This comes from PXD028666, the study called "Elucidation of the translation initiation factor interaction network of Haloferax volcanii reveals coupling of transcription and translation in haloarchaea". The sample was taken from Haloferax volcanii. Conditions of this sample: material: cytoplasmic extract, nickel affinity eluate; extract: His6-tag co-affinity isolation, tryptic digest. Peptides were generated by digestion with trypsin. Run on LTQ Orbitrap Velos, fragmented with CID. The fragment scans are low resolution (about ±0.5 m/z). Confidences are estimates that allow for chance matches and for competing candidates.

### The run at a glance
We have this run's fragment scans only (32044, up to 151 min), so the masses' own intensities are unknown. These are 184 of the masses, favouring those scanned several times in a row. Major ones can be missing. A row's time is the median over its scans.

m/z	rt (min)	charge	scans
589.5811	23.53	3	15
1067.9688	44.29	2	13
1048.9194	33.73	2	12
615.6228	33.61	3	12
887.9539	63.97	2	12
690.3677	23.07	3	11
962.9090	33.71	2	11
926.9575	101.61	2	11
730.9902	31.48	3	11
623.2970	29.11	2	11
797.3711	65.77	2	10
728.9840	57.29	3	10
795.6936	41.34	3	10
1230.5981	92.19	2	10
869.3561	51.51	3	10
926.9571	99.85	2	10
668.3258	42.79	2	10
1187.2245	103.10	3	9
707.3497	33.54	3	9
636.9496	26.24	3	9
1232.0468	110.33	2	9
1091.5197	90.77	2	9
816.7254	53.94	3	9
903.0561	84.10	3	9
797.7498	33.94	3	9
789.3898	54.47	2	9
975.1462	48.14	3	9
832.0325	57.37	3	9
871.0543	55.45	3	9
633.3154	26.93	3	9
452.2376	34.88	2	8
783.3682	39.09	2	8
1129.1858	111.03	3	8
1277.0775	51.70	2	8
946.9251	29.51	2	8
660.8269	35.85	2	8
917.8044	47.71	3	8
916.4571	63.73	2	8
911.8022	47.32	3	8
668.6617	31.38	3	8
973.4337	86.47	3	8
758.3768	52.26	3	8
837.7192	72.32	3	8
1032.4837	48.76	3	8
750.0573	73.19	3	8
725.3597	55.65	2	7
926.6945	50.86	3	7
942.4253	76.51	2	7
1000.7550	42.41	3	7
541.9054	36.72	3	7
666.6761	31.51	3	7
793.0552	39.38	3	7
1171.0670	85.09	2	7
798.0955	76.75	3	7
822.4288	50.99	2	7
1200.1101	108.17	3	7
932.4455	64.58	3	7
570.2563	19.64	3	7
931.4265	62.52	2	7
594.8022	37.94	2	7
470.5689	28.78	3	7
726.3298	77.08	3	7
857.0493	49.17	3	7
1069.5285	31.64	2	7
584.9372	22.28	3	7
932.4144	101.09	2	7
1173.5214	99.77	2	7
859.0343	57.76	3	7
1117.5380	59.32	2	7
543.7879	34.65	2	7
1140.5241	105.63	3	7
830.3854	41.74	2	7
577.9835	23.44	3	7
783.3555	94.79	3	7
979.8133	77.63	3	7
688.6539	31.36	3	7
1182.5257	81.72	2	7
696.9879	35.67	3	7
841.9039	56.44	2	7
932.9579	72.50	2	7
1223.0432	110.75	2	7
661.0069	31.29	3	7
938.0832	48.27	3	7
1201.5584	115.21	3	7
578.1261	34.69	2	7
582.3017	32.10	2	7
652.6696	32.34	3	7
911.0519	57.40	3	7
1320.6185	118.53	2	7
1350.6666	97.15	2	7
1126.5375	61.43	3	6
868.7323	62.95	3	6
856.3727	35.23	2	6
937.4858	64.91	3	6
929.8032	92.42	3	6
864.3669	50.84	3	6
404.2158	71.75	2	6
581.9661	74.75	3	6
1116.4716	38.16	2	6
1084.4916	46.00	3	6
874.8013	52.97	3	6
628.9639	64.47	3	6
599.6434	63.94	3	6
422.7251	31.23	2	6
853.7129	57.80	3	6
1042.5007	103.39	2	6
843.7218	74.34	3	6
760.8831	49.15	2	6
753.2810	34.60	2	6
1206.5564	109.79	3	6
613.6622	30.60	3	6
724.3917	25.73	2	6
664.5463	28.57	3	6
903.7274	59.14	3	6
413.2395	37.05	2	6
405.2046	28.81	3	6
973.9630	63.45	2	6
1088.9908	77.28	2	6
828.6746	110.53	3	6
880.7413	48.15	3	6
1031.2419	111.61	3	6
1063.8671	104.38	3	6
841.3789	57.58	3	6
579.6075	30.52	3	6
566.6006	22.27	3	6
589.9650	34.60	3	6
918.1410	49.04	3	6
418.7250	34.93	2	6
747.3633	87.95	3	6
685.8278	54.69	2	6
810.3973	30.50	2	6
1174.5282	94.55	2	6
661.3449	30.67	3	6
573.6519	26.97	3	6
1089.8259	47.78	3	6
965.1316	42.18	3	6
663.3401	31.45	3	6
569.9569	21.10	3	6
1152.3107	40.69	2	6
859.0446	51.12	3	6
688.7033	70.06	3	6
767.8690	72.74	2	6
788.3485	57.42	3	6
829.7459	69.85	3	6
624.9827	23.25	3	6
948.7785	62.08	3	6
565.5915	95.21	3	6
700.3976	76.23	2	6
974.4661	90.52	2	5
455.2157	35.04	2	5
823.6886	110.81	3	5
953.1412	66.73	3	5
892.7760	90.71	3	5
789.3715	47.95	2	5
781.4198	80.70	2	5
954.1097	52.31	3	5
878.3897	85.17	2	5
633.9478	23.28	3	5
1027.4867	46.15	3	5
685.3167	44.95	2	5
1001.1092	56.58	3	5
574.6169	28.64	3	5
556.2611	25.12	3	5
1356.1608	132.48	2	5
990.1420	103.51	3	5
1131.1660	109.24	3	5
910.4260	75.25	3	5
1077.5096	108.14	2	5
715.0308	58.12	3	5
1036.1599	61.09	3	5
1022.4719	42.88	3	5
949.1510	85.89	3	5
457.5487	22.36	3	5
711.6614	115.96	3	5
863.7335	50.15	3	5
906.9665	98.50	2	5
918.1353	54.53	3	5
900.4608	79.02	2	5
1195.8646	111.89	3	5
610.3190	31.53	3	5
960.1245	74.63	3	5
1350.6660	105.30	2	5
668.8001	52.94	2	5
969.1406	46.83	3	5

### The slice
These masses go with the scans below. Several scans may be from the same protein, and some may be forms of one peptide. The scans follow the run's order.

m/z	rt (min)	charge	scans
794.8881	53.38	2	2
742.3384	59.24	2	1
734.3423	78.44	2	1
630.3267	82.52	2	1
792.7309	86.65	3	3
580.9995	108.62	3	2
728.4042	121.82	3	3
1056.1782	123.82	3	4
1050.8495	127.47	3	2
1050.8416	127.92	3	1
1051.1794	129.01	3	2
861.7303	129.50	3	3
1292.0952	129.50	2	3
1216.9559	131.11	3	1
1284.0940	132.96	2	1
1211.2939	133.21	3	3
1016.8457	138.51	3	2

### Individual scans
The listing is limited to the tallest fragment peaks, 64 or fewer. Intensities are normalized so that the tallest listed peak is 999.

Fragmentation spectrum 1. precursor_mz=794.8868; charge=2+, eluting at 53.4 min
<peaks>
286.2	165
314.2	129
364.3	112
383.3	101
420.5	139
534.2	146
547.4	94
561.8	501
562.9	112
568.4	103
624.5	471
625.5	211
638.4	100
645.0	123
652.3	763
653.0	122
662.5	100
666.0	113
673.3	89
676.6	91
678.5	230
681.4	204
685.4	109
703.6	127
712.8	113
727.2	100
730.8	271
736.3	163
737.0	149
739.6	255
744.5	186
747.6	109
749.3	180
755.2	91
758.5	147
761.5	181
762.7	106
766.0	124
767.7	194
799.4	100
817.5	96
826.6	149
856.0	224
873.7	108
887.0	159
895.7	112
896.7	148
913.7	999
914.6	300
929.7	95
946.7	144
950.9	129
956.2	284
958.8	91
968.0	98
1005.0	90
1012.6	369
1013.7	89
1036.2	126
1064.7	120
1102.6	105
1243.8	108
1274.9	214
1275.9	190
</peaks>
Explained peaks: 286.2 is b3, 624.5 is y5, 625.5 is y5 13C, 652.3 is y11++, 676.6 is b6, 730.8 is y13++, 739.6 is y6, 826.6 is y7, 913.7 is y8, 914.6 is y8 13C, 1012.6 is y9, 1013.7 is y9 13C, 1102.6 is b10
Peptide candidates: {"[+42.0106]-SVGYQVSSDHQLAR": "very high"}
Protein: Ferritin-like domain-containing protein (FQA18_08525, A0A6C0UWR3)

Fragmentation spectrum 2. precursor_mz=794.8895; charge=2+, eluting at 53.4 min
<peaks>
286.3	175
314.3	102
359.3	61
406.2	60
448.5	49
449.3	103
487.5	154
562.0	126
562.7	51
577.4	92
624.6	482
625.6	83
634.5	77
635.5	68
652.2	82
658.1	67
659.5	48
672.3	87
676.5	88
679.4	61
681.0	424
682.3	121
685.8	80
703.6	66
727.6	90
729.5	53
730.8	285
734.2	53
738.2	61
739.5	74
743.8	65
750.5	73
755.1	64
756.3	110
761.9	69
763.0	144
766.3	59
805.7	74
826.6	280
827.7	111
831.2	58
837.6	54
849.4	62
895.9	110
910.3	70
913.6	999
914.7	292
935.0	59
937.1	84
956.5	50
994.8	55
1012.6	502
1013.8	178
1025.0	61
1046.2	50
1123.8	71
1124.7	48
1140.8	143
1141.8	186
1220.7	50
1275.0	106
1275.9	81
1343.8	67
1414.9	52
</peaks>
Same precursor as scan 1 and at about the same time. The peaks in common include scan 1's b3, b6, y5, y6, y7, y8, y9 and y13++.
Explained peaks: 286.3 is b3, 359.3 is y3, 449.3 is b4, 487.5 is y4, 562.0 is y10-H2O++, 577.4 is b5, 624.6 is y5, 625.6 is y5 13C, 659.5 is b6-NH3, 676.5 is b6, 681.0 is y12++, 730.8 is y13++, 739.5 is y6, 826.6 is y7, 827.7 is y7 13C, 913.6 is y8, 914.7 is y8 13C, 994.8 is y9-H2O, 1012.6 is y9, 1013.8 is y9 13C, 1140.8 is y10, 1414.9 is b13
Peptide candidates: {"[+42.0106]-SVGYQVSSDHQLAR": "very high"}
Protein: Ferritin-like domain-containing protein (FQA18_08525, A0A6C0UWR3)

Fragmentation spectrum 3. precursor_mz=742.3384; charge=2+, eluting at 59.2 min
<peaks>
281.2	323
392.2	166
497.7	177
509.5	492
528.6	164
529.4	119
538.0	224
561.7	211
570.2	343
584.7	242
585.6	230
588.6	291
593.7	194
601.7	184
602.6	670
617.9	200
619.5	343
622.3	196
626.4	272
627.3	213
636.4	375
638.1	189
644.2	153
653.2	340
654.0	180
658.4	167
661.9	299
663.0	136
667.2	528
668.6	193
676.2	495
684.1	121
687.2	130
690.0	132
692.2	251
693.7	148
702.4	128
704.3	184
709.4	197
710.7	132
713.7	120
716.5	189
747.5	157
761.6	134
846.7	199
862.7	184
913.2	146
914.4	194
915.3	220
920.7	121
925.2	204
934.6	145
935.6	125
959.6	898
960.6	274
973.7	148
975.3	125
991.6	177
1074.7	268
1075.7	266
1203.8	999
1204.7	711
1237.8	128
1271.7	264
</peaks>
Explained peaks: 281.2 is y2, 602.6 is b10++, 636.4 is y10++, 676.2 is b11++, 846.7 is b7, 959.6 is b8, 960.6 is b8 13C, 1074.7 is b9, 1203.8 is b10, 1204.7 is b10 13C, 1271.7 is y10
Peptide candidates: {"VITNRM[+15.9949]DIDEFD": "very high"}
Protein: ATP-binding protein (JK351_12610, A0A8T5CEP5)

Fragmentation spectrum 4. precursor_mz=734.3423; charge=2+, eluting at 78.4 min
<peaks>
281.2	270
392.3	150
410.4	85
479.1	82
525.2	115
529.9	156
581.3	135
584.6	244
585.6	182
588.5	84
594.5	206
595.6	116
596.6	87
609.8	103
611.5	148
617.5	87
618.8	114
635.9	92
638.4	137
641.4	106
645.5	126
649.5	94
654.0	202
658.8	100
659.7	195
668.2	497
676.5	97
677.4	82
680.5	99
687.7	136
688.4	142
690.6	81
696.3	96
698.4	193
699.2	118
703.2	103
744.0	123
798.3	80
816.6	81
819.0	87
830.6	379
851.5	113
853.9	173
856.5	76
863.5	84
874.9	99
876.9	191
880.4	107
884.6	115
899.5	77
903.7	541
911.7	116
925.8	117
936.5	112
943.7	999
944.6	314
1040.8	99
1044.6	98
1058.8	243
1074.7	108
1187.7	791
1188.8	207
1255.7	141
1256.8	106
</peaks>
Compared with scan 3, the neutral mass is about 15.99 Da lighter. The peaks in common include scan 3's y2. Shifted by that mass, divided by the ion's charge: that scan's b7 to 830.6, b8 to 943.7, b9 to 1058.8, b10 to 1187.7, b11++ to 668.2.
Explained peaks: 281.2 is y2, 392.3 is y3-H2O, 410.4 is y3 or b4-H2O, 525.2 is y4, 584.6 is b5, 638.4 is y5, 668.2 is b11++, 830.6 is b7, 884.6 is y7, 943.7 is b8, 944.6 is b8 13C, 1058.8 is b9, 1187.7 is b10, 1188.8 is b10 13C, 1255.7 is y10, 1256.8 is y10 13C
Peptide candidates: {"VITNRMDIDEFD": "very high"}
Protein: ATP-binding protein (JK351_12610, A0A8T5CEP5)

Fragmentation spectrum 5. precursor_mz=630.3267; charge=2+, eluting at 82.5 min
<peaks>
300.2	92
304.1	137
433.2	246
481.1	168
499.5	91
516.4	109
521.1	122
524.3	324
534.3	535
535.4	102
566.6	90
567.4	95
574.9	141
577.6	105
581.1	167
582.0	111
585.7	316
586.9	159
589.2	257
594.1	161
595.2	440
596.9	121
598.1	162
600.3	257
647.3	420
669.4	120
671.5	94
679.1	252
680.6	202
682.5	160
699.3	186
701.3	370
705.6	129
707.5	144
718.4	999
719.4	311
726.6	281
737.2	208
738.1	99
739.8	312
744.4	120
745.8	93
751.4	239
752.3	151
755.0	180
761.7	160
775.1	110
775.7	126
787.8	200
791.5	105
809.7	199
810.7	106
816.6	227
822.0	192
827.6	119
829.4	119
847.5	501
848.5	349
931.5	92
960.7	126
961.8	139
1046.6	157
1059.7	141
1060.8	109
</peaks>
Explained peaks: 300.2 is b3, 304.1 is y2, 433.2 is y3, 524.3 is b5-H2O, 534.3 is y4, 535.4 is y4 13C, 647.3 is y5, 718.4 is y6, 719.4 is y6 13C, 827.6 is b8, 829.4 is y7-H2O, 847.5 is y7, 848.5 is y7 13C, 960.7 is y8, 1059.7 is y9, 1060.8 is y9 13C
Peptide candidates: {"EAVLEALTEER": "very high"}
Protein: ATP-binding protein (JK351_12610, A0A8T5CEP5)

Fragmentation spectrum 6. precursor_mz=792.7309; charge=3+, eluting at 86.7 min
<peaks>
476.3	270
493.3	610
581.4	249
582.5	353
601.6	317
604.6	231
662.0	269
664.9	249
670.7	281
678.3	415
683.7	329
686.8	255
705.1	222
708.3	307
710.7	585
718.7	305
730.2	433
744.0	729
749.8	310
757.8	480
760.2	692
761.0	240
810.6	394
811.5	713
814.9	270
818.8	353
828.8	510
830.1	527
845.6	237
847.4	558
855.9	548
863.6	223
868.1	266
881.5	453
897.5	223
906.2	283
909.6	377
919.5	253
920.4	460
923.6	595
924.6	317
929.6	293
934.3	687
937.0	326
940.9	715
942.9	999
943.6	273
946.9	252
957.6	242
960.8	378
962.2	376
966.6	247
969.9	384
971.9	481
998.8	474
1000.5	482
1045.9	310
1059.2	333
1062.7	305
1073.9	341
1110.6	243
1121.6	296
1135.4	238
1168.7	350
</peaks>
Explained peaks: 476.3 is y5-NH3, 493.3 is y5, 678.3 is b13++, 810.6 is y8, 923.6 is y9, 924.6 is y9 13C, 942.9 is b18++, 1168.7 is b11
Peptide candidates: {"VLDSRGNPTVEADVLTESGGFGR": "high"}
Protein: Enolase (eno, A0A6C0V3F4)

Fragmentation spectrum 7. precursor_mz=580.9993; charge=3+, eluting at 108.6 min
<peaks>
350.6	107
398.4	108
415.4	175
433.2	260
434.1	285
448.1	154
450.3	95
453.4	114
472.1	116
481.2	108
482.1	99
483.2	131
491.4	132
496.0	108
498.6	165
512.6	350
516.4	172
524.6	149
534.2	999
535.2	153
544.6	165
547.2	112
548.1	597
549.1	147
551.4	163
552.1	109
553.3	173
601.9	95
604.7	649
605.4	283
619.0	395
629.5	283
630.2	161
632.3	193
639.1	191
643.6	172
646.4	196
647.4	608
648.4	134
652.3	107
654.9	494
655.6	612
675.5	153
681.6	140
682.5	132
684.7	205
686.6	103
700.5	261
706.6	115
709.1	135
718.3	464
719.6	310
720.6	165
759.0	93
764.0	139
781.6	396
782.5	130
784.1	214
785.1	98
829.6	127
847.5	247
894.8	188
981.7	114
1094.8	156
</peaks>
Against scan 5, the neutral mass is about 481.34 Da heavier. Recurring here: scan 5's y3, y4, y5, y6 and y7. Moved by the same mass: scan 5's b3 to 781.6 (b7 here).
Explained peaks: 433.2 is y3, 448.1 is b8++, 481.2 is y8++, 512.6 is b9++, 534.2 is y4, 535.2 is y4 13C, 548.1 is b10++, 604.7 is b11++, 647.4 is y5, 648.4 is y5 13C, 654.9 is b12++, 718.3 is y6, 719.6 is b13++, 781.6 is b7, 782.5 is b7 13C, 784.1 is b14++, 847.5 is y7, 894.8 is b8, 1094.8 is b10
Peptide candidates: {"LVLREAVLEALTEER": "very high"}
Protein: ATP-binding protein (JK351_12610, A0A8T5CEP5)

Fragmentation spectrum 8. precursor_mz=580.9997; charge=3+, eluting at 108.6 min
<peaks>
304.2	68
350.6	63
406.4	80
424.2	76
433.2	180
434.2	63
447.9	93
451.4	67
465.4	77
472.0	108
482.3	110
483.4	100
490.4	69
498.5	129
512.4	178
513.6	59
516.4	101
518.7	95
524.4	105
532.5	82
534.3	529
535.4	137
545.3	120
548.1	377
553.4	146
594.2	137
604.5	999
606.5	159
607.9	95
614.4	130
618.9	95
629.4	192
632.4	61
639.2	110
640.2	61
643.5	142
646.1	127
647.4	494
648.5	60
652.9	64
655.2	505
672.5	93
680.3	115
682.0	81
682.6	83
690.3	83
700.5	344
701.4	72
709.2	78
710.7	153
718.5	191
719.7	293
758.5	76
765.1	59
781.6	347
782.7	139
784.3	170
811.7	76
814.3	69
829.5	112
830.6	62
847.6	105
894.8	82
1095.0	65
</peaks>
Same precursor as scan 7 and at about the same time. Recurring here: scan 7's b11++, b12++, b13++, b14++, y3, y4, y5 and y6.
Explained peaks: 304.2 is y2, 424.2 is y7++, 433.2 is y3, 434.2 is y3 13C, 447.9 is b8++, 465.4 is b4-NH3, 482.3 is b4, 512.4 is b9++, 534.3 is y4, 535.4 is y4 13C, 548.1 is b10++, 604.5 is b11++, 629.4 is y5-H2O, 646.1 is b12-H2O++, 647.4 is y5, 648.5 is y5 13C, 655.2 is b12++, 682.6 is b6, 700.5 is y6-H2O, 718.5 is y6, 719.7 is b13++, 765.1 is y13++, 781.6 is b7, 782.7 is b7 13C, 784.3 is b14++, 894.8 is b8
Peptide candidates: {"LVLREAVLEALTEER": "very high"}
Protein: ATP-binding protein (JK351_12610, A0A8T5CEP5)

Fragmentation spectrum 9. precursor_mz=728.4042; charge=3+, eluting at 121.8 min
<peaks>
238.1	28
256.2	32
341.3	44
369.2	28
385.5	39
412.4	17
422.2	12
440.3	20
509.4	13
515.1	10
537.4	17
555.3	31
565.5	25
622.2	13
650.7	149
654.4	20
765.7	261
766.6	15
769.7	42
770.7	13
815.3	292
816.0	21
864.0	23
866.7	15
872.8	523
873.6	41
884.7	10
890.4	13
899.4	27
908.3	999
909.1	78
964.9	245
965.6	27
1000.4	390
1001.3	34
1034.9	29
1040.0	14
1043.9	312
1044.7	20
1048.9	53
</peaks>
Explained peaks: 238.1 is b3-H2O, 256.2 is b3, 341.3 is a4, 369.2 is b4, 385.5 is y6++, 440.3 is b5, 555.3 is b6, 565.5 is y10++, 650.7 is y12++ or b14++, 654.4 is b7, 765.7 is y14++, 769.7 is y6, 770.7 is y6 13C, 815.3 is y15++, 872.8 is y16++, 908.3 is y17++, 964.9 is y18++, 1000.4 is y19++, 1043.9 is y20++
Peptide candidates: {"PSAIADVTEGLTGSDLRLVLR": "very high"}
Protein: ATP-binding protein (JK351_12610, A0A8T5CEP5)

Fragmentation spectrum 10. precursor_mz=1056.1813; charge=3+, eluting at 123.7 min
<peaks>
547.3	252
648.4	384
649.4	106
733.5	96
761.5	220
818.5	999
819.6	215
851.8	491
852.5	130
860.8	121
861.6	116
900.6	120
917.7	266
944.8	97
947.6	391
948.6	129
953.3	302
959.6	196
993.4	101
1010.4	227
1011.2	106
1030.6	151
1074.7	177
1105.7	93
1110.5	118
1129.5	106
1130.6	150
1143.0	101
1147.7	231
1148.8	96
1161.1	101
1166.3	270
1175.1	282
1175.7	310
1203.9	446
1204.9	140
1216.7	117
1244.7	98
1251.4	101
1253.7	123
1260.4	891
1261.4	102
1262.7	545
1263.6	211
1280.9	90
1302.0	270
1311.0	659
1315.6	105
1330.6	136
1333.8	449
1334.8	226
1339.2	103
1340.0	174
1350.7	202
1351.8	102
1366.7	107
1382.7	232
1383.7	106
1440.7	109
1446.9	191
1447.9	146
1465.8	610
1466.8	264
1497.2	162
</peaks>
Explained peaks: 547.3 is y5, 648.4 is y6, 649.4 is y6 13C, 733.5 is b12++, 761.5 is y7, 818.5 is y8, 819.6 is y8 13C, 851.8 is y17++, 917.7 is b16++, 947.6 is y9, 948.6 is y9 13C, 953.3 is b17++, 959.6 is b8, 1030.6 is y10-H2O, 1074.7 is b9, 1110.5 is b20++, 1130.6 is y11-NH3, 1147.7 is y11, 1148.8 is y11 13C, 1161.1 is y22++, 1166.3 is b21-H2O++, 1175.1 is b21++, 1203.9 is b22++, 1244.7 is y12-H2O, 1260.4 is b23++, 1262.7 is y12, 1263.6 is y12 13C, 1311.0 is b24++, 1333.8 is y13, 1334.8 is y13 13C, 1339.2 is b25++, 1350.7 is b11, 1351.8 is b11 13C, 1382.7 is b26++, 1446.9 is y14, 1447.9 is y14 13C, 1465.8 is b12, 1466.8 is b12 13C
Peptide candidates: {"VITNRM[+15.9949]DIDEFDPSAIADVTEGLTGSDLR": "very high"}
Protein: ATP-binding protein (JK351_12610, A0A8T5CEP5)

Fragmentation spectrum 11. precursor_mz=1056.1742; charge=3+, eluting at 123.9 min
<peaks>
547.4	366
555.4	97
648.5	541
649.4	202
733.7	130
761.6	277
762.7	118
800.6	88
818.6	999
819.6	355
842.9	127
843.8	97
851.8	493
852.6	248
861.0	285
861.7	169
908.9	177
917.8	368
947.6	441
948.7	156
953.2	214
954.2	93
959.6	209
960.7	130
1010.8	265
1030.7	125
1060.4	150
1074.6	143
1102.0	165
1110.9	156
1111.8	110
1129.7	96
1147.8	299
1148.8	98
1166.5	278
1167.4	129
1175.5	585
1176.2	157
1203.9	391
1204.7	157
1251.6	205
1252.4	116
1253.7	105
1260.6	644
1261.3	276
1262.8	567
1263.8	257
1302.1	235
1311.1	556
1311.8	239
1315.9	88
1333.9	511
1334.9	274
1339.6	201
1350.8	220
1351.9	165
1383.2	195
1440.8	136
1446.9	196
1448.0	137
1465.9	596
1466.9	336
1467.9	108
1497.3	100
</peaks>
Same precursor as scan 10 and at about the same time. Shared peaks include scan 10's y7, y8, y9, y11, y12, y13, y14 and y17++.
Explained peaks: 547.4 is y5, 648.5 is y6, 649.4 is y6 13C, 733.7 is b12++, 761.6 is y7, 762.7 is y7 13C, 818.6 is y8, 819.6 is y8 13C, 851.8 is y17++, 861.0 is b15++, 917.8 is b16++, 947.6 is y9, 948.7 is y9 13C, 953.2 is b17++, 959.6 is b8, 960.7 is b8 13C, 1010.8 is b18++, 1030.7 is y10-H2O, 1060.4 is b19++, 1074.6 is b9, 1110.9 is b20++, 1129.7 is y11-H2O, 1147.8 is y11, 1148.8 is y11 13C, 1175.5 is b21++, 1203.9 is b22++, 1260.6 is b23++, 1262.8 is y12, 1263.8 is y12 13C, 1311.1 is b24++, 1333.9 is y13, 1334.9 is y13 13C, 1350.8 is b11, 1351.9 is b11 13C, 1446.9 is y14, 1448.0 is y14 13C, 1465.9 is b12, 1466.9 is b12 13C
Peptide candidates: {"VITNRM[+15.9949]DIDEFDPSAIADVTEGLTGSDLR": "very high"}
Protein: ATP-binding protein (JK351_12610, A0A8T5CEP5)

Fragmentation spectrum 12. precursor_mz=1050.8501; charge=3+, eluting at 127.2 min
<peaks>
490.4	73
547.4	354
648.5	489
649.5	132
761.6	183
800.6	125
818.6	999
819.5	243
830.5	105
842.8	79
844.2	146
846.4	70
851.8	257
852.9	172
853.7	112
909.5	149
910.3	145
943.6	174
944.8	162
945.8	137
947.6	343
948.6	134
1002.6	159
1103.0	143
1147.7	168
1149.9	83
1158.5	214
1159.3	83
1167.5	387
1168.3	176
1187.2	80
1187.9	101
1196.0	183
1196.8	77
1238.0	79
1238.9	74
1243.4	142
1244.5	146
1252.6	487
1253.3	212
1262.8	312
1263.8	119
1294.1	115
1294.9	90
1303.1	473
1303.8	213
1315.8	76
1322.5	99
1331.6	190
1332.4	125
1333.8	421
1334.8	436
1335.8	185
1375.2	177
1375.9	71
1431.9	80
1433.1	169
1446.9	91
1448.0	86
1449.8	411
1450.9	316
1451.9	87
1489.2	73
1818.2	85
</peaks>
Relative to scan 11, this peptide measures about 15.97 Da lighter. Shared peaks include that scan's y7, y8, y9, y11, y12, y13, y14 and y17++. Shifted by that mass, divided by the ion's charge: that scan's b8 to 943.6, b11 to 1334.8, b12 to 1449.8, b18++ to 1002.6, b20++ to 1103.0.
Explained peaks: 490.4 is y4, 547.4 is y5, 648.5 is y6, 649.5 is y6 13C, 761.6 is y7, 800.6 is y8-H2O, 818.6 is y8, 819.5 is y8 13C, 830.5 is b7, 842.8 is y17-H2O++, 844.2 is b15-H2O++, 851.8 is y17++, 943.6 is b8, 947.6 is y9, 948.6 is y9 13C, 1002.6 is b18++, 1103.0 is b20++, 1147.7 is y11, 1167.5 is b21++, 1196.0 is b22++, 1243.4 is b23-H2O++, 1252.6 is b23++, 1262.8 is y12, 1263.8 is y12 13C, 1303.1 is b24++, 1315.8 is y13-H2O, 1322.5 is b25-H2O++, 1331.6 is b25++, 1333.8 is y13, 1334.8 is b11, 1335.8 is b11 13C, 1375.2 is b26++, 1446.9 is y14, 1448.0 is y14 13C, 1449.8 is b12, 1450.9 is b12 13C
Peptide candidates: {"VITNRMDIDEFDPSAIADVTEGLTGSDLR": "very high"}
Protein: ATP-binding protein (JK351_12610, A0A8T5CEP5)

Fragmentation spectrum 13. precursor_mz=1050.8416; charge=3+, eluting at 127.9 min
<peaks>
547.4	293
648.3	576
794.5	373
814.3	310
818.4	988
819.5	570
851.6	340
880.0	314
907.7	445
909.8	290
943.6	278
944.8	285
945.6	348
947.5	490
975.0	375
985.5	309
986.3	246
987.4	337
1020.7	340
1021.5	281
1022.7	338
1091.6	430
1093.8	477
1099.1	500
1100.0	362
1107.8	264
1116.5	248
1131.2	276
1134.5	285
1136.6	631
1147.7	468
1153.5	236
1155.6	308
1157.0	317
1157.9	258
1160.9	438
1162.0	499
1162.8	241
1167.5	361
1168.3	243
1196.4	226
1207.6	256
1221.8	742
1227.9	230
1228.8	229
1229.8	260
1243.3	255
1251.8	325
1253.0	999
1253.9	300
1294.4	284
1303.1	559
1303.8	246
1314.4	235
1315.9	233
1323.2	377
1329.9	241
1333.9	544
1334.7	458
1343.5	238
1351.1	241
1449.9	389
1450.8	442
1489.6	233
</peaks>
The same precursor as scan 12. The peaks in common include scan 12's b24++, y5, y6, y8, y9, y11, y13 and y17++.
Explained peaks: 547.4 is y5, 648.3 is y6, 818.4 is y8, 819.5 is y8 13C, 851.6 is y17++, 909.8 is b16++, 943.6 is b8, 947.5 is y9, 1147.7 is y11, 1167.5 is b21++, 1243.3 is b23-H2O++, 1303.1 is b24++, 1333.9 is y13, 1449.9 is b12
Peptide candidates: {"VITNRMDIDEFDPSAIADVTEGLTGSDLR": "high"}
Protein: ATP-binding protein (JK351_12610, A0A8T5CEP5)

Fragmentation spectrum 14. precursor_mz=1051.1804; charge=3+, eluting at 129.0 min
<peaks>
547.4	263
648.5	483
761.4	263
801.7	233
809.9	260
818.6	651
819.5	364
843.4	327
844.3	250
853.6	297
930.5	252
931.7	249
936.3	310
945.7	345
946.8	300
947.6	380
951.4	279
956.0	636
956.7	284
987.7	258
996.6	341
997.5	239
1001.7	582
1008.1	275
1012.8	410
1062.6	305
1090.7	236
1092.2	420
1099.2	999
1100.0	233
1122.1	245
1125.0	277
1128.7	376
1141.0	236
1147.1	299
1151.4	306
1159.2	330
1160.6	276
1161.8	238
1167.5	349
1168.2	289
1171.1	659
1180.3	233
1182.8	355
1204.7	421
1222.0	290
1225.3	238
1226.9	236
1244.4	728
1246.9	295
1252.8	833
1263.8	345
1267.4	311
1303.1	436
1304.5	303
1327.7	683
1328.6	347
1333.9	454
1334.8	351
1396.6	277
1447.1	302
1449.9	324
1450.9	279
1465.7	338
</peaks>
Explained peaks: 547.4 is y5, 648.5 is y6, 761.4 is y7, 818.6 is y8, 819.5 is y8 13C, 853.6 is b15++, 945.7 is b17++, 947.6 is y9, 1252.8 is b23++, 1303.1 is b24++, 1333.9 is y13, 1334.8 is y13 13C
Peptide candidates: {"VITN[+0.9840]RMDIDEFDPSAIADVTEGLTGSDLR": "low", "VITNRMDIDEFDPSAIADVTEGLTGSDLR isolated at M+1": "very low"}
Deamidation and a 13C precursor both add about 1 Da.
Protein: ATP-binding protein (JK351_12610, A0A8T5CEP5), if the peptide is right

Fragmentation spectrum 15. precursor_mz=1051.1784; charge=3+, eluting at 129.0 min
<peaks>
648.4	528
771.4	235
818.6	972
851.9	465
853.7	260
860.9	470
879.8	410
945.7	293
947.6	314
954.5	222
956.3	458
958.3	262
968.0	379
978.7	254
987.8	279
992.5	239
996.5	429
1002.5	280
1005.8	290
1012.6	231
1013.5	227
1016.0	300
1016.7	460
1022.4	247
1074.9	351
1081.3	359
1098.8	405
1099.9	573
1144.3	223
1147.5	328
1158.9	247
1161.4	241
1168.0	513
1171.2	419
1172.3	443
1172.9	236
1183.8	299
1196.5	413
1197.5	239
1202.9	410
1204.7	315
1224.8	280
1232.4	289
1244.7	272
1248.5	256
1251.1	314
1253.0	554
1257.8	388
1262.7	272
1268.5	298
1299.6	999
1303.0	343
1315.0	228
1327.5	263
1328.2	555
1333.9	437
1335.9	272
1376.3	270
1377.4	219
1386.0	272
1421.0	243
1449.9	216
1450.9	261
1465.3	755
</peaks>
Explained peaks: 648.4 is y6, 818.6 is y8, 851.9 is y17++, 947.6 is y9, 1002.5 is b18++, 1147.5 is y11, 1161.4 is y22++, 1244.7 is y12-H2O, 1262.7 is y12, 1303.0 is b24++, 1333.9 is y13, 1449.9 is b12
Peptide candidates: {"VITNRMDIDEFDPSAIADVTEGLTGSDLR isolated at M+1": "low", "VITN[+0.9840]RMDIDEFDPSAIADVTEGLTGSDLR": "very low"}
Deamidation and a 13C precursor both add about 1 Da.
Protein: ATP-binding protein (JK351_12610, A0A8T5CEP5), if the peptide is right

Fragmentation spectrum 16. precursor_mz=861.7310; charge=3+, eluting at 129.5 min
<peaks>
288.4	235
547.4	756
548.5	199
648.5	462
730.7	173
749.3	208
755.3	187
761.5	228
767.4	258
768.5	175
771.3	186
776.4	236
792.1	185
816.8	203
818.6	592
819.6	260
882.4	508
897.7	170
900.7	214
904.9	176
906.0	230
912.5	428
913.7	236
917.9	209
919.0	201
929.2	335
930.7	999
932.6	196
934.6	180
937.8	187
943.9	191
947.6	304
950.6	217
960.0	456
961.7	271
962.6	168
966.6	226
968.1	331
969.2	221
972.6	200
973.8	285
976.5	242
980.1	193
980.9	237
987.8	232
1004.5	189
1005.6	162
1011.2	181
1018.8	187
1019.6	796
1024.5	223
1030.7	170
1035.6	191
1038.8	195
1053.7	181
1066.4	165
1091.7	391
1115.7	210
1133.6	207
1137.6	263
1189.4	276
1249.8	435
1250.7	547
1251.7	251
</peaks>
Relative to scan 11, the neutral mass is about 583.33 Da lighter. Shared peaks include scan 11's y5, y6, y7, y8 and y9. Shifted by that mass: that scan's b11 to 767.4 (b6 here), b12 to 882.4 (b7 here).
Explained peaks: 288.4 is y2, 547.4 is y5, 548.5 is y5 13C, 648.5 is y6, 761.5 is y7, 767.4 is b6, 818.6 is y8, 819.6 is y8 13C, 882.4 is b7, 947.6 is y9, 973.8 is y19-H2O++, 1137.6 is b10, 1250.7 is b11, 1251.7 is b11 13C
Peptide candidates: {"M[+15.9949]DIDEFDPSAIADVTEGLTGSDLR": "high"}
Protein: ATP-binding protein (JK351_12610, A0A8T5CEP5)

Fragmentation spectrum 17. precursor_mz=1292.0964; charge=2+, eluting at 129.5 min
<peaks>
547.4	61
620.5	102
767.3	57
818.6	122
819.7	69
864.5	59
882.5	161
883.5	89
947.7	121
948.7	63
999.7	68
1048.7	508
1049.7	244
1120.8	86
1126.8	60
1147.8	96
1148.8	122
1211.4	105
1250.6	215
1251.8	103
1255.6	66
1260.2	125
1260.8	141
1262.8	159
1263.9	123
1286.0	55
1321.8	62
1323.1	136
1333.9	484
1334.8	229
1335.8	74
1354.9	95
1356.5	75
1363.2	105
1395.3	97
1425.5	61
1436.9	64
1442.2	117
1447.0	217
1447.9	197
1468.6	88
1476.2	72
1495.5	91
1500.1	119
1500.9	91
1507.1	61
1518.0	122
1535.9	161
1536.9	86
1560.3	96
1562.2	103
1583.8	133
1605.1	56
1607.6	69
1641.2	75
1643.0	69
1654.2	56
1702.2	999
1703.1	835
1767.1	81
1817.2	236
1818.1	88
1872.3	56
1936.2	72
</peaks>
Same neutral mass as scan 16, in a different charge state and at about the same time. The peaks in common include scan 16's b7, b11, y5, y8 and y9.
Explained peaks: 547.4 is y5, 620.5 is b5, 818.6 is y8, 819.7 is y8 13C, 864.5 is b7-H2O, 882.5 is b7, 883.5 is b7 13C, 947.7 is y9, 948.7 is y9 13C, 1048.7 is y10, 1049.7 is y10 13C, 1147.8 is y11, 1250.6 is b11, 1251.8 is b11 13C, 1262.8 is y12, 1263.9 is y12 13C, 1321.8 is b12, 1333.9 is y13, 1334.8 is y13 13C, 1436.9 is b13, 1447.0 is y14, 1447.9 is y14 13C, 1500.1 is y15-H2O, 1500.9 is y15-H2O 13C, 1518.0 is y15, 1535.9 is b14, 1536.9 is b14 13C, 1605.1 is y16, 1702.2 is y17, 1703.1 is y17 13C, 1817.2 is y18, 1818.1 is y18 13C, 1936.2 is b18
Peptide candidates: {"M[+15.9949]DIDEFDPSAIADVTEGLTGSDLR": "very high"}
Protein: ATP-binding protein (JK351_12610, A0A8T5CEP5)

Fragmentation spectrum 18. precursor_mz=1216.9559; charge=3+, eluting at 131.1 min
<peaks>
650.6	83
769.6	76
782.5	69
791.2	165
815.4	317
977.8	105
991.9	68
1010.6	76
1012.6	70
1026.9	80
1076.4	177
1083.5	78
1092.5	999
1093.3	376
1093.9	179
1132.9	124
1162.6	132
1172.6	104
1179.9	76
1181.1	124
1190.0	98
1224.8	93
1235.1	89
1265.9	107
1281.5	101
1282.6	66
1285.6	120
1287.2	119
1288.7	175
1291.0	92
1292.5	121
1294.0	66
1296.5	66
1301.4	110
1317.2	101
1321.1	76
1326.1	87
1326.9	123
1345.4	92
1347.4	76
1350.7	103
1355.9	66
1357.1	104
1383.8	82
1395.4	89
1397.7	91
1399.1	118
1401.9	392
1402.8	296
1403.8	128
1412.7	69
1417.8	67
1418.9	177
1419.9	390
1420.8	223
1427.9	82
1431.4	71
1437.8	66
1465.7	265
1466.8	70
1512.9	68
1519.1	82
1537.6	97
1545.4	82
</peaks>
Explained peaks: 650.6 is y12++, 769.6 is y6, 815.4 is y15++, 1092.5 is y21++, 1224.8 is y11-H2O, 1345.4 is y25++, 1350.7 is b11, 1401.9 is y26++, 1431.4 is b27-H2O++, 1465.7 is b12, 1466.8 is b12 13C, 1512.9 is y14-NH3
Peptide candidates: {"VITNRM[+15.9949]DIDEFDPSAIADVTEGLTGSDLRLVLR isolated at M+1": "high"}
Protein: ATP-binding protein (JK351_12610, A0A8T5CEP5)

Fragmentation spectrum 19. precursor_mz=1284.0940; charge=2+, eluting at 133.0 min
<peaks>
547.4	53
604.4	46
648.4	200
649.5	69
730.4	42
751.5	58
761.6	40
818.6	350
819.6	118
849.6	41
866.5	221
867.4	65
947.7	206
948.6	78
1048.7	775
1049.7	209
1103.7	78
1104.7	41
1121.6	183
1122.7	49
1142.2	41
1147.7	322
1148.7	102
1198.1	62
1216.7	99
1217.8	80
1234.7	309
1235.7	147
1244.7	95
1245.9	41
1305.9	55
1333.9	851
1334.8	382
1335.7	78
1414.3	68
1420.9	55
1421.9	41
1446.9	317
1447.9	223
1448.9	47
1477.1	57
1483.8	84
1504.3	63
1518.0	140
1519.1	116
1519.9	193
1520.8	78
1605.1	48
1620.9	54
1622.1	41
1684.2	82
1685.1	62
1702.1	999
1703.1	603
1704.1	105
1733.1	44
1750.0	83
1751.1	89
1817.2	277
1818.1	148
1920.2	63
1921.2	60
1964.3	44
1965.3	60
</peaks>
Compared with scan 16, the neutral mass is about 16.00 Da lighter. Shared peaks include scan 16's y5, y6, y7, y8 and y9. Moved by the same mass: that scan's b6 to 751.5, b7 to 866.5, b10 to 1121.6, b11 to 1234.7.
Explained peaks: 547.4 is y5, 604.4 is b5, 648.4 is y6, 649.5 is y6 13C, 751.5 is b6, 761.6 is y7, 818.6 is y8, 819.6 is y8 13C, 866.5 is b7, 867.4 is b7 13C, 947.7 is y9, 948.6 is y9 13C, 1048.7 is y10, 1049.7 is y10 13C, 1103.7 is b10-H2O, 1121.6 is b10, 1122.7 is b10 13C, 1147.7 is y11, 1148.7 is y11 13C, 1216.7 is b11-H2O, 1217.8 is b11-H2O 13C, 1234.7 is b11, 1235.7 is b11 13C, 1244.7 is y12-H2O, 1245.9 is y12-H2O 13C, 1305.9 is b12, 1333.9 is y13, 1334.8 is y13 13C, 1420.9 is b13, 1421.9 is b13 13C, 1446.9 is y14, 1447.9 is y14 13C, 1518.0 is y15, 1519.1 is y15 13C, 1519.9 is b14, 1520.8 is b14 13C, 1605.1 is y16, 1620.9 is b15, 1622.1 is b15 13C, 1702.1 is y17, 1703.1 is y17 13C, 1750.0 is b16, 1751.1 is b16 13C, 1817.2 is y18, 1818.1 is y18 13C, 1920.2 is b18, 1921.2 is b18 13C
Peptide candidates: {"MDIDEFDPSAIADVTEGLTGSDLR": "very high"}
Protein: ATP-binding protein (JK351_12610, A0A8T5CEP5)

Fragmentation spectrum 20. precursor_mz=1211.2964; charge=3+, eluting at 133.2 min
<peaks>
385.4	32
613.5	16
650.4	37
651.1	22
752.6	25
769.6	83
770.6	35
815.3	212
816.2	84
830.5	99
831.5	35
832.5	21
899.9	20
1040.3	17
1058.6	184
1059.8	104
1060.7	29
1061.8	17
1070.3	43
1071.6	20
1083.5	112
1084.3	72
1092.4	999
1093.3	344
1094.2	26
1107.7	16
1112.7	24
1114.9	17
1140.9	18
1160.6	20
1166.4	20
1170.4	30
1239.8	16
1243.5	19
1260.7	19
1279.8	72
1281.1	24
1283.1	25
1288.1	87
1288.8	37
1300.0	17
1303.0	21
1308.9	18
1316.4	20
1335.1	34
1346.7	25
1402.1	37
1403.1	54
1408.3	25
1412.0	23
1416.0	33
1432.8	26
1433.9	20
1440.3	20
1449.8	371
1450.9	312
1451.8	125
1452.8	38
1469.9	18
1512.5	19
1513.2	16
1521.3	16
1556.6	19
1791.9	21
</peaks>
Relative to scan 12, this peptide measures about 481.34 Da heavier. The peaks in common include scan 12's b7, b12 and b24++. Shifted by that mass, divided by the ion's charge: scan 12's y17++ to 1092.4 (y21++ here).
Explained peaks: 385.4 is y6++, 650.4 is y12++, 752.6 is y6-NH3, 769.6 is y6, 770.6 is y6 13C, 815.3 is y15++, 830.5 is b7, 831.5 is b7 13C, 1058.6 is b9, 1059.8 is b9 13C, 1083.5 is y21-H2O++, 1092.4 is y21++, 1112.7 is y10-NH3, 1288.1 is y24++, 1303.0 is b24++, 1449.8 is b12, 1450.9 is b12 13C
Peptide candidates: {"VITNRMDIDEFDPSAIADVTEGLTGSDLRLVLR": "high"}
Protein: ATP-binding protein (JK351_12610, A0A8T5CEP5)

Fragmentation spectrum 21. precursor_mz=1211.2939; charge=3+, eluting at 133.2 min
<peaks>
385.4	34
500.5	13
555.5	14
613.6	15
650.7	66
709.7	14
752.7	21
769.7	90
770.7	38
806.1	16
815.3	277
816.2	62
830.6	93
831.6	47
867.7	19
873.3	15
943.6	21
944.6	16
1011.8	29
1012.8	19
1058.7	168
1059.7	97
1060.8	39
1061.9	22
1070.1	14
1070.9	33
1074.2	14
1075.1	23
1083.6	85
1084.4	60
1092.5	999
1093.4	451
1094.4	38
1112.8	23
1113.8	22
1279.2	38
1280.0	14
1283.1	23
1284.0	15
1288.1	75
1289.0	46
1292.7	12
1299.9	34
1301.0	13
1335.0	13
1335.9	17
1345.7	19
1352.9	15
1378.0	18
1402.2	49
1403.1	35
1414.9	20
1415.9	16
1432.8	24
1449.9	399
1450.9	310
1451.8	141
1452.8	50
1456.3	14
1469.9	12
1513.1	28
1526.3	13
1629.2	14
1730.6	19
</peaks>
Same precursor as scan 20 and at about the same time. The peaks in common include scan 20's b9, b12, y6, y6++, y12++, y15++, y21++ and y24++.
Explained peaks: 385.4 is y6++, 500.5 is y4, 650.7 is y12++, 752.7 is y6-NH3, 769.7 is y6, 770.7 is y6 13C, 815.3 is y15++, 830.6 is b7, 831.6 is b7 13C, 943.6 is b8, 944.6 is b8 13C, 1011.8 is y9-NH3, 1012.8 is y9-NH3 13C, 1058.7 is b9, 1059.7 is b9 13C, 1083.6 is y21-H2O++ or y21-NH3++, 1092.5 is y21++, 1112.8 is y10-NH3, 1288.1 is y24++, 1299.9 is y12, 1301.0 is y12 13C, 1402.2 is y26++, 1449.9 is b12, 1450.9 is b12 13C
Peptide candidates: {"VITNRMDIDEFDPSAIADVTEGLTGSDLRLVLR": "high"}
Protein: ATP-binding protein (JK351_12610, A0A8T5CEP5)

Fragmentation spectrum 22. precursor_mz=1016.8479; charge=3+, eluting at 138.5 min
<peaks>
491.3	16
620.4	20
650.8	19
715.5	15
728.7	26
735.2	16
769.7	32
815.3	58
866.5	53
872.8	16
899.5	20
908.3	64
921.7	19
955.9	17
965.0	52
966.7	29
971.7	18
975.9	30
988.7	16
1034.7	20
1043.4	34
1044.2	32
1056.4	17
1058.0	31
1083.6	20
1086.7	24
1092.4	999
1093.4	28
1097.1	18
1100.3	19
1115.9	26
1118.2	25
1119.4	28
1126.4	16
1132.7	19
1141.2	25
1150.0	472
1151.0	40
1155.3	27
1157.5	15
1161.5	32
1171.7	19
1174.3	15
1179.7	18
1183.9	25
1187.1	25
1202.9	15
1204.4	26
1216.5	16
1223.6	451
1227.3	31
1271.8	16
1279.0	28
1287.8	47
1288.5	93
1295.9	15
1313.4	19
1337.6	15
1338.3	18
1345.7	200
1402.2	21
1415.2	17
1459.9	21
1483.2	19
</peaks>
Compared with scan 21, this peptide measures about 583.34 Da lighter. Recurring here: that scan's y6, y15++, y21++ and y24++.
Explained peaks: 769.7 is y6, 815.3 is y15++, 908.3 is y17++, 1092.4 is y21++, 1150.0 is y22++, 1223.6 is y23++, 1287.8 is y24++, 1345.7 is y25++
Peptide candidates: {"MDIDEFDPSAIADVTEGLTGSDLRLVLR": "very high"}
Protein: ATP-binding protein (JK351_12610, A0A8T5CEP5)

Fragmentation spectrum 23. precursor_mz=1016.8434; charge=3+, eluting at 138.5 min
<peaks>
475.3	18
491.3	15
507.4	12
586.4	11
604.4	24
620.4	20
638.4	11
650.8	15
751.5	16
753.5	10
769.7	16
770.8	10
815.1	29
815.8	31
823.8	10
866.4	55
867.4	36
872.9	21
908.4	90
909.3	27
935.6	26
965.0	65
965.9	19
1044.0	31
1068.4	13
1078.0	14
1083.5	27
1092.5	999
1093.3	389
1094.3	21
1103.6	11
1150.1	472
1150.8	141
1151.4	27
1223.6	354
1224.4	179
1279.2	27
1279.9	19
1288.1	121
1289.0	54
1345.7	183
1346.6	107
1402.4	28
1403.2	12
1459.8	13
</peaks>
The same precursor as scan 22 and at about the same time. Shared peaks include scan 22's y15++, y17++, y21++, y22++, y23++, y24++ and y25++.
Explained peaks: 604.4 is b5, 815.1 is y15++, 815.8 is y23+++, 872.9 is y16++, 908.4 is y17++, 965.0 is y18++, 1044.0 is y20++, 1092.5 is y21++, 1150.1 is y22++, 1223.6 is y23++, 1288.1 is y24++, 1345.7 is y25++
Peptide candidates: {"MDIDEFDPSAIADVTEGLTGSDLRLVLR": "high"}
Protein: ATP-binding protein (JK351_12610, A0A8T5CEP5)

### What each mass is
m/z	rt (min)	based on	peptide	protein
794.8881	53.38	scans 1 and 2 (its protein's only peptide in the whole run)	[+42.0106]-SVGYQVSSDHQLAR	Ferritin-like domain-containing protein (A0A6C0UWR3) (rests on one peptide)
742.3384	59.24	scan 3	VITNRM[+15.9949]DIDEFD	ATP-binding protein (A0A8T5CEP5)
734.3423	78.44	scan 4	VITNRMDIDEFD	ATP-binding protein (A0A8T5CEP5)
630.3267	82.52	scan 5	EAVLEALTEER	ATP-binding protein (A0A8T5CEP5)
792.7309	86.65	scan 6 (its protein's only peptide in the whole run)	VLDSRGNPTVEADVLTESGGFGR	eno (rests on one peptide)
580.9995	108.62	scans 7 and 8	LVLREAVLEALTEER	ATP-binding protein (A0A8T5CEP5)
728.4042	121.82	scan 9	PSAIADVTEGLTGSDLRLVLR	ATP-binding protein (A0A8T5CEP5)
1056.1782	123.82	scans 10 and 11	VITNRM[+15.9949]DIDEFDPSAIADVTEGLTGSDLR	ATP-binding protein (A0A8T5CEP5)
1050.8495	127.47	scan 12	VITNRMDIDEFDPSAIADVTEGLTGSDLR	ATP-binding protein (A0A8T5CEP5)
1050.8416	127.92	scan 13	VITNRMDIDEFDPSAIADVTEGLTGSDLR	ATP-binding protein (A0A8T5CEP5)
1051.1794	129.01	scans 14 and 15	VITN[+0.9840]RMDIDEFDPSAIADVTEGLTGSDLR (only a guess)	ATP-binding protein (A0A8T5CEP5), if the peptide is right
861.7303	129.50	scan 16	M[+15.9949]DIDEFDPSAIADVTEGLTGSDLR	ATP-binding protein (A0A8T5CEP5)
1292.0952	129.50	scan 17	M[+15.9949]DIDEFDPSAIADVTEGLTGSDLR	ATP-binding protein (A0A8T5CEP5)
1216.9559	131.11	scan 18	VITNRM[+15.9949]DIDEFDPSAIADVTEGLTGSDLRLVLR isolated at M+1	ATP-binding protein (A0A8T5CEP5)
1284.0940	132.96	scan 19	MDIDEFDPSAIADVTEGLTGSDLR	ATP-binding protein (A0A8T5CEP5)
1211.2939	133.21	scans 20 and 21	VITNRMDIDEFDPSAIADVTEGLTGSDLRLVLR	ATP-binding protein (A0A8T5CEP5)
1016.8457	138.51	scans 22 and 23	MDIDEFDPSAIADVTEGLTGSDLRLVLR	ATP-binding protein (A0A8T5CEP5)

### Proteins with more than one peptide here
- Scans 3, 4, 5, 7, 8, 9, 10, 11, 12, 13, 16, 17, 18, 19, 20, 21, 22 and 23: 8 peptides of ATP-binding protein (JK351_12610, A0A8T5CEP5). These scans cover residues 362-405 of its 474 residues. Scans 14 and 15 may belong here too.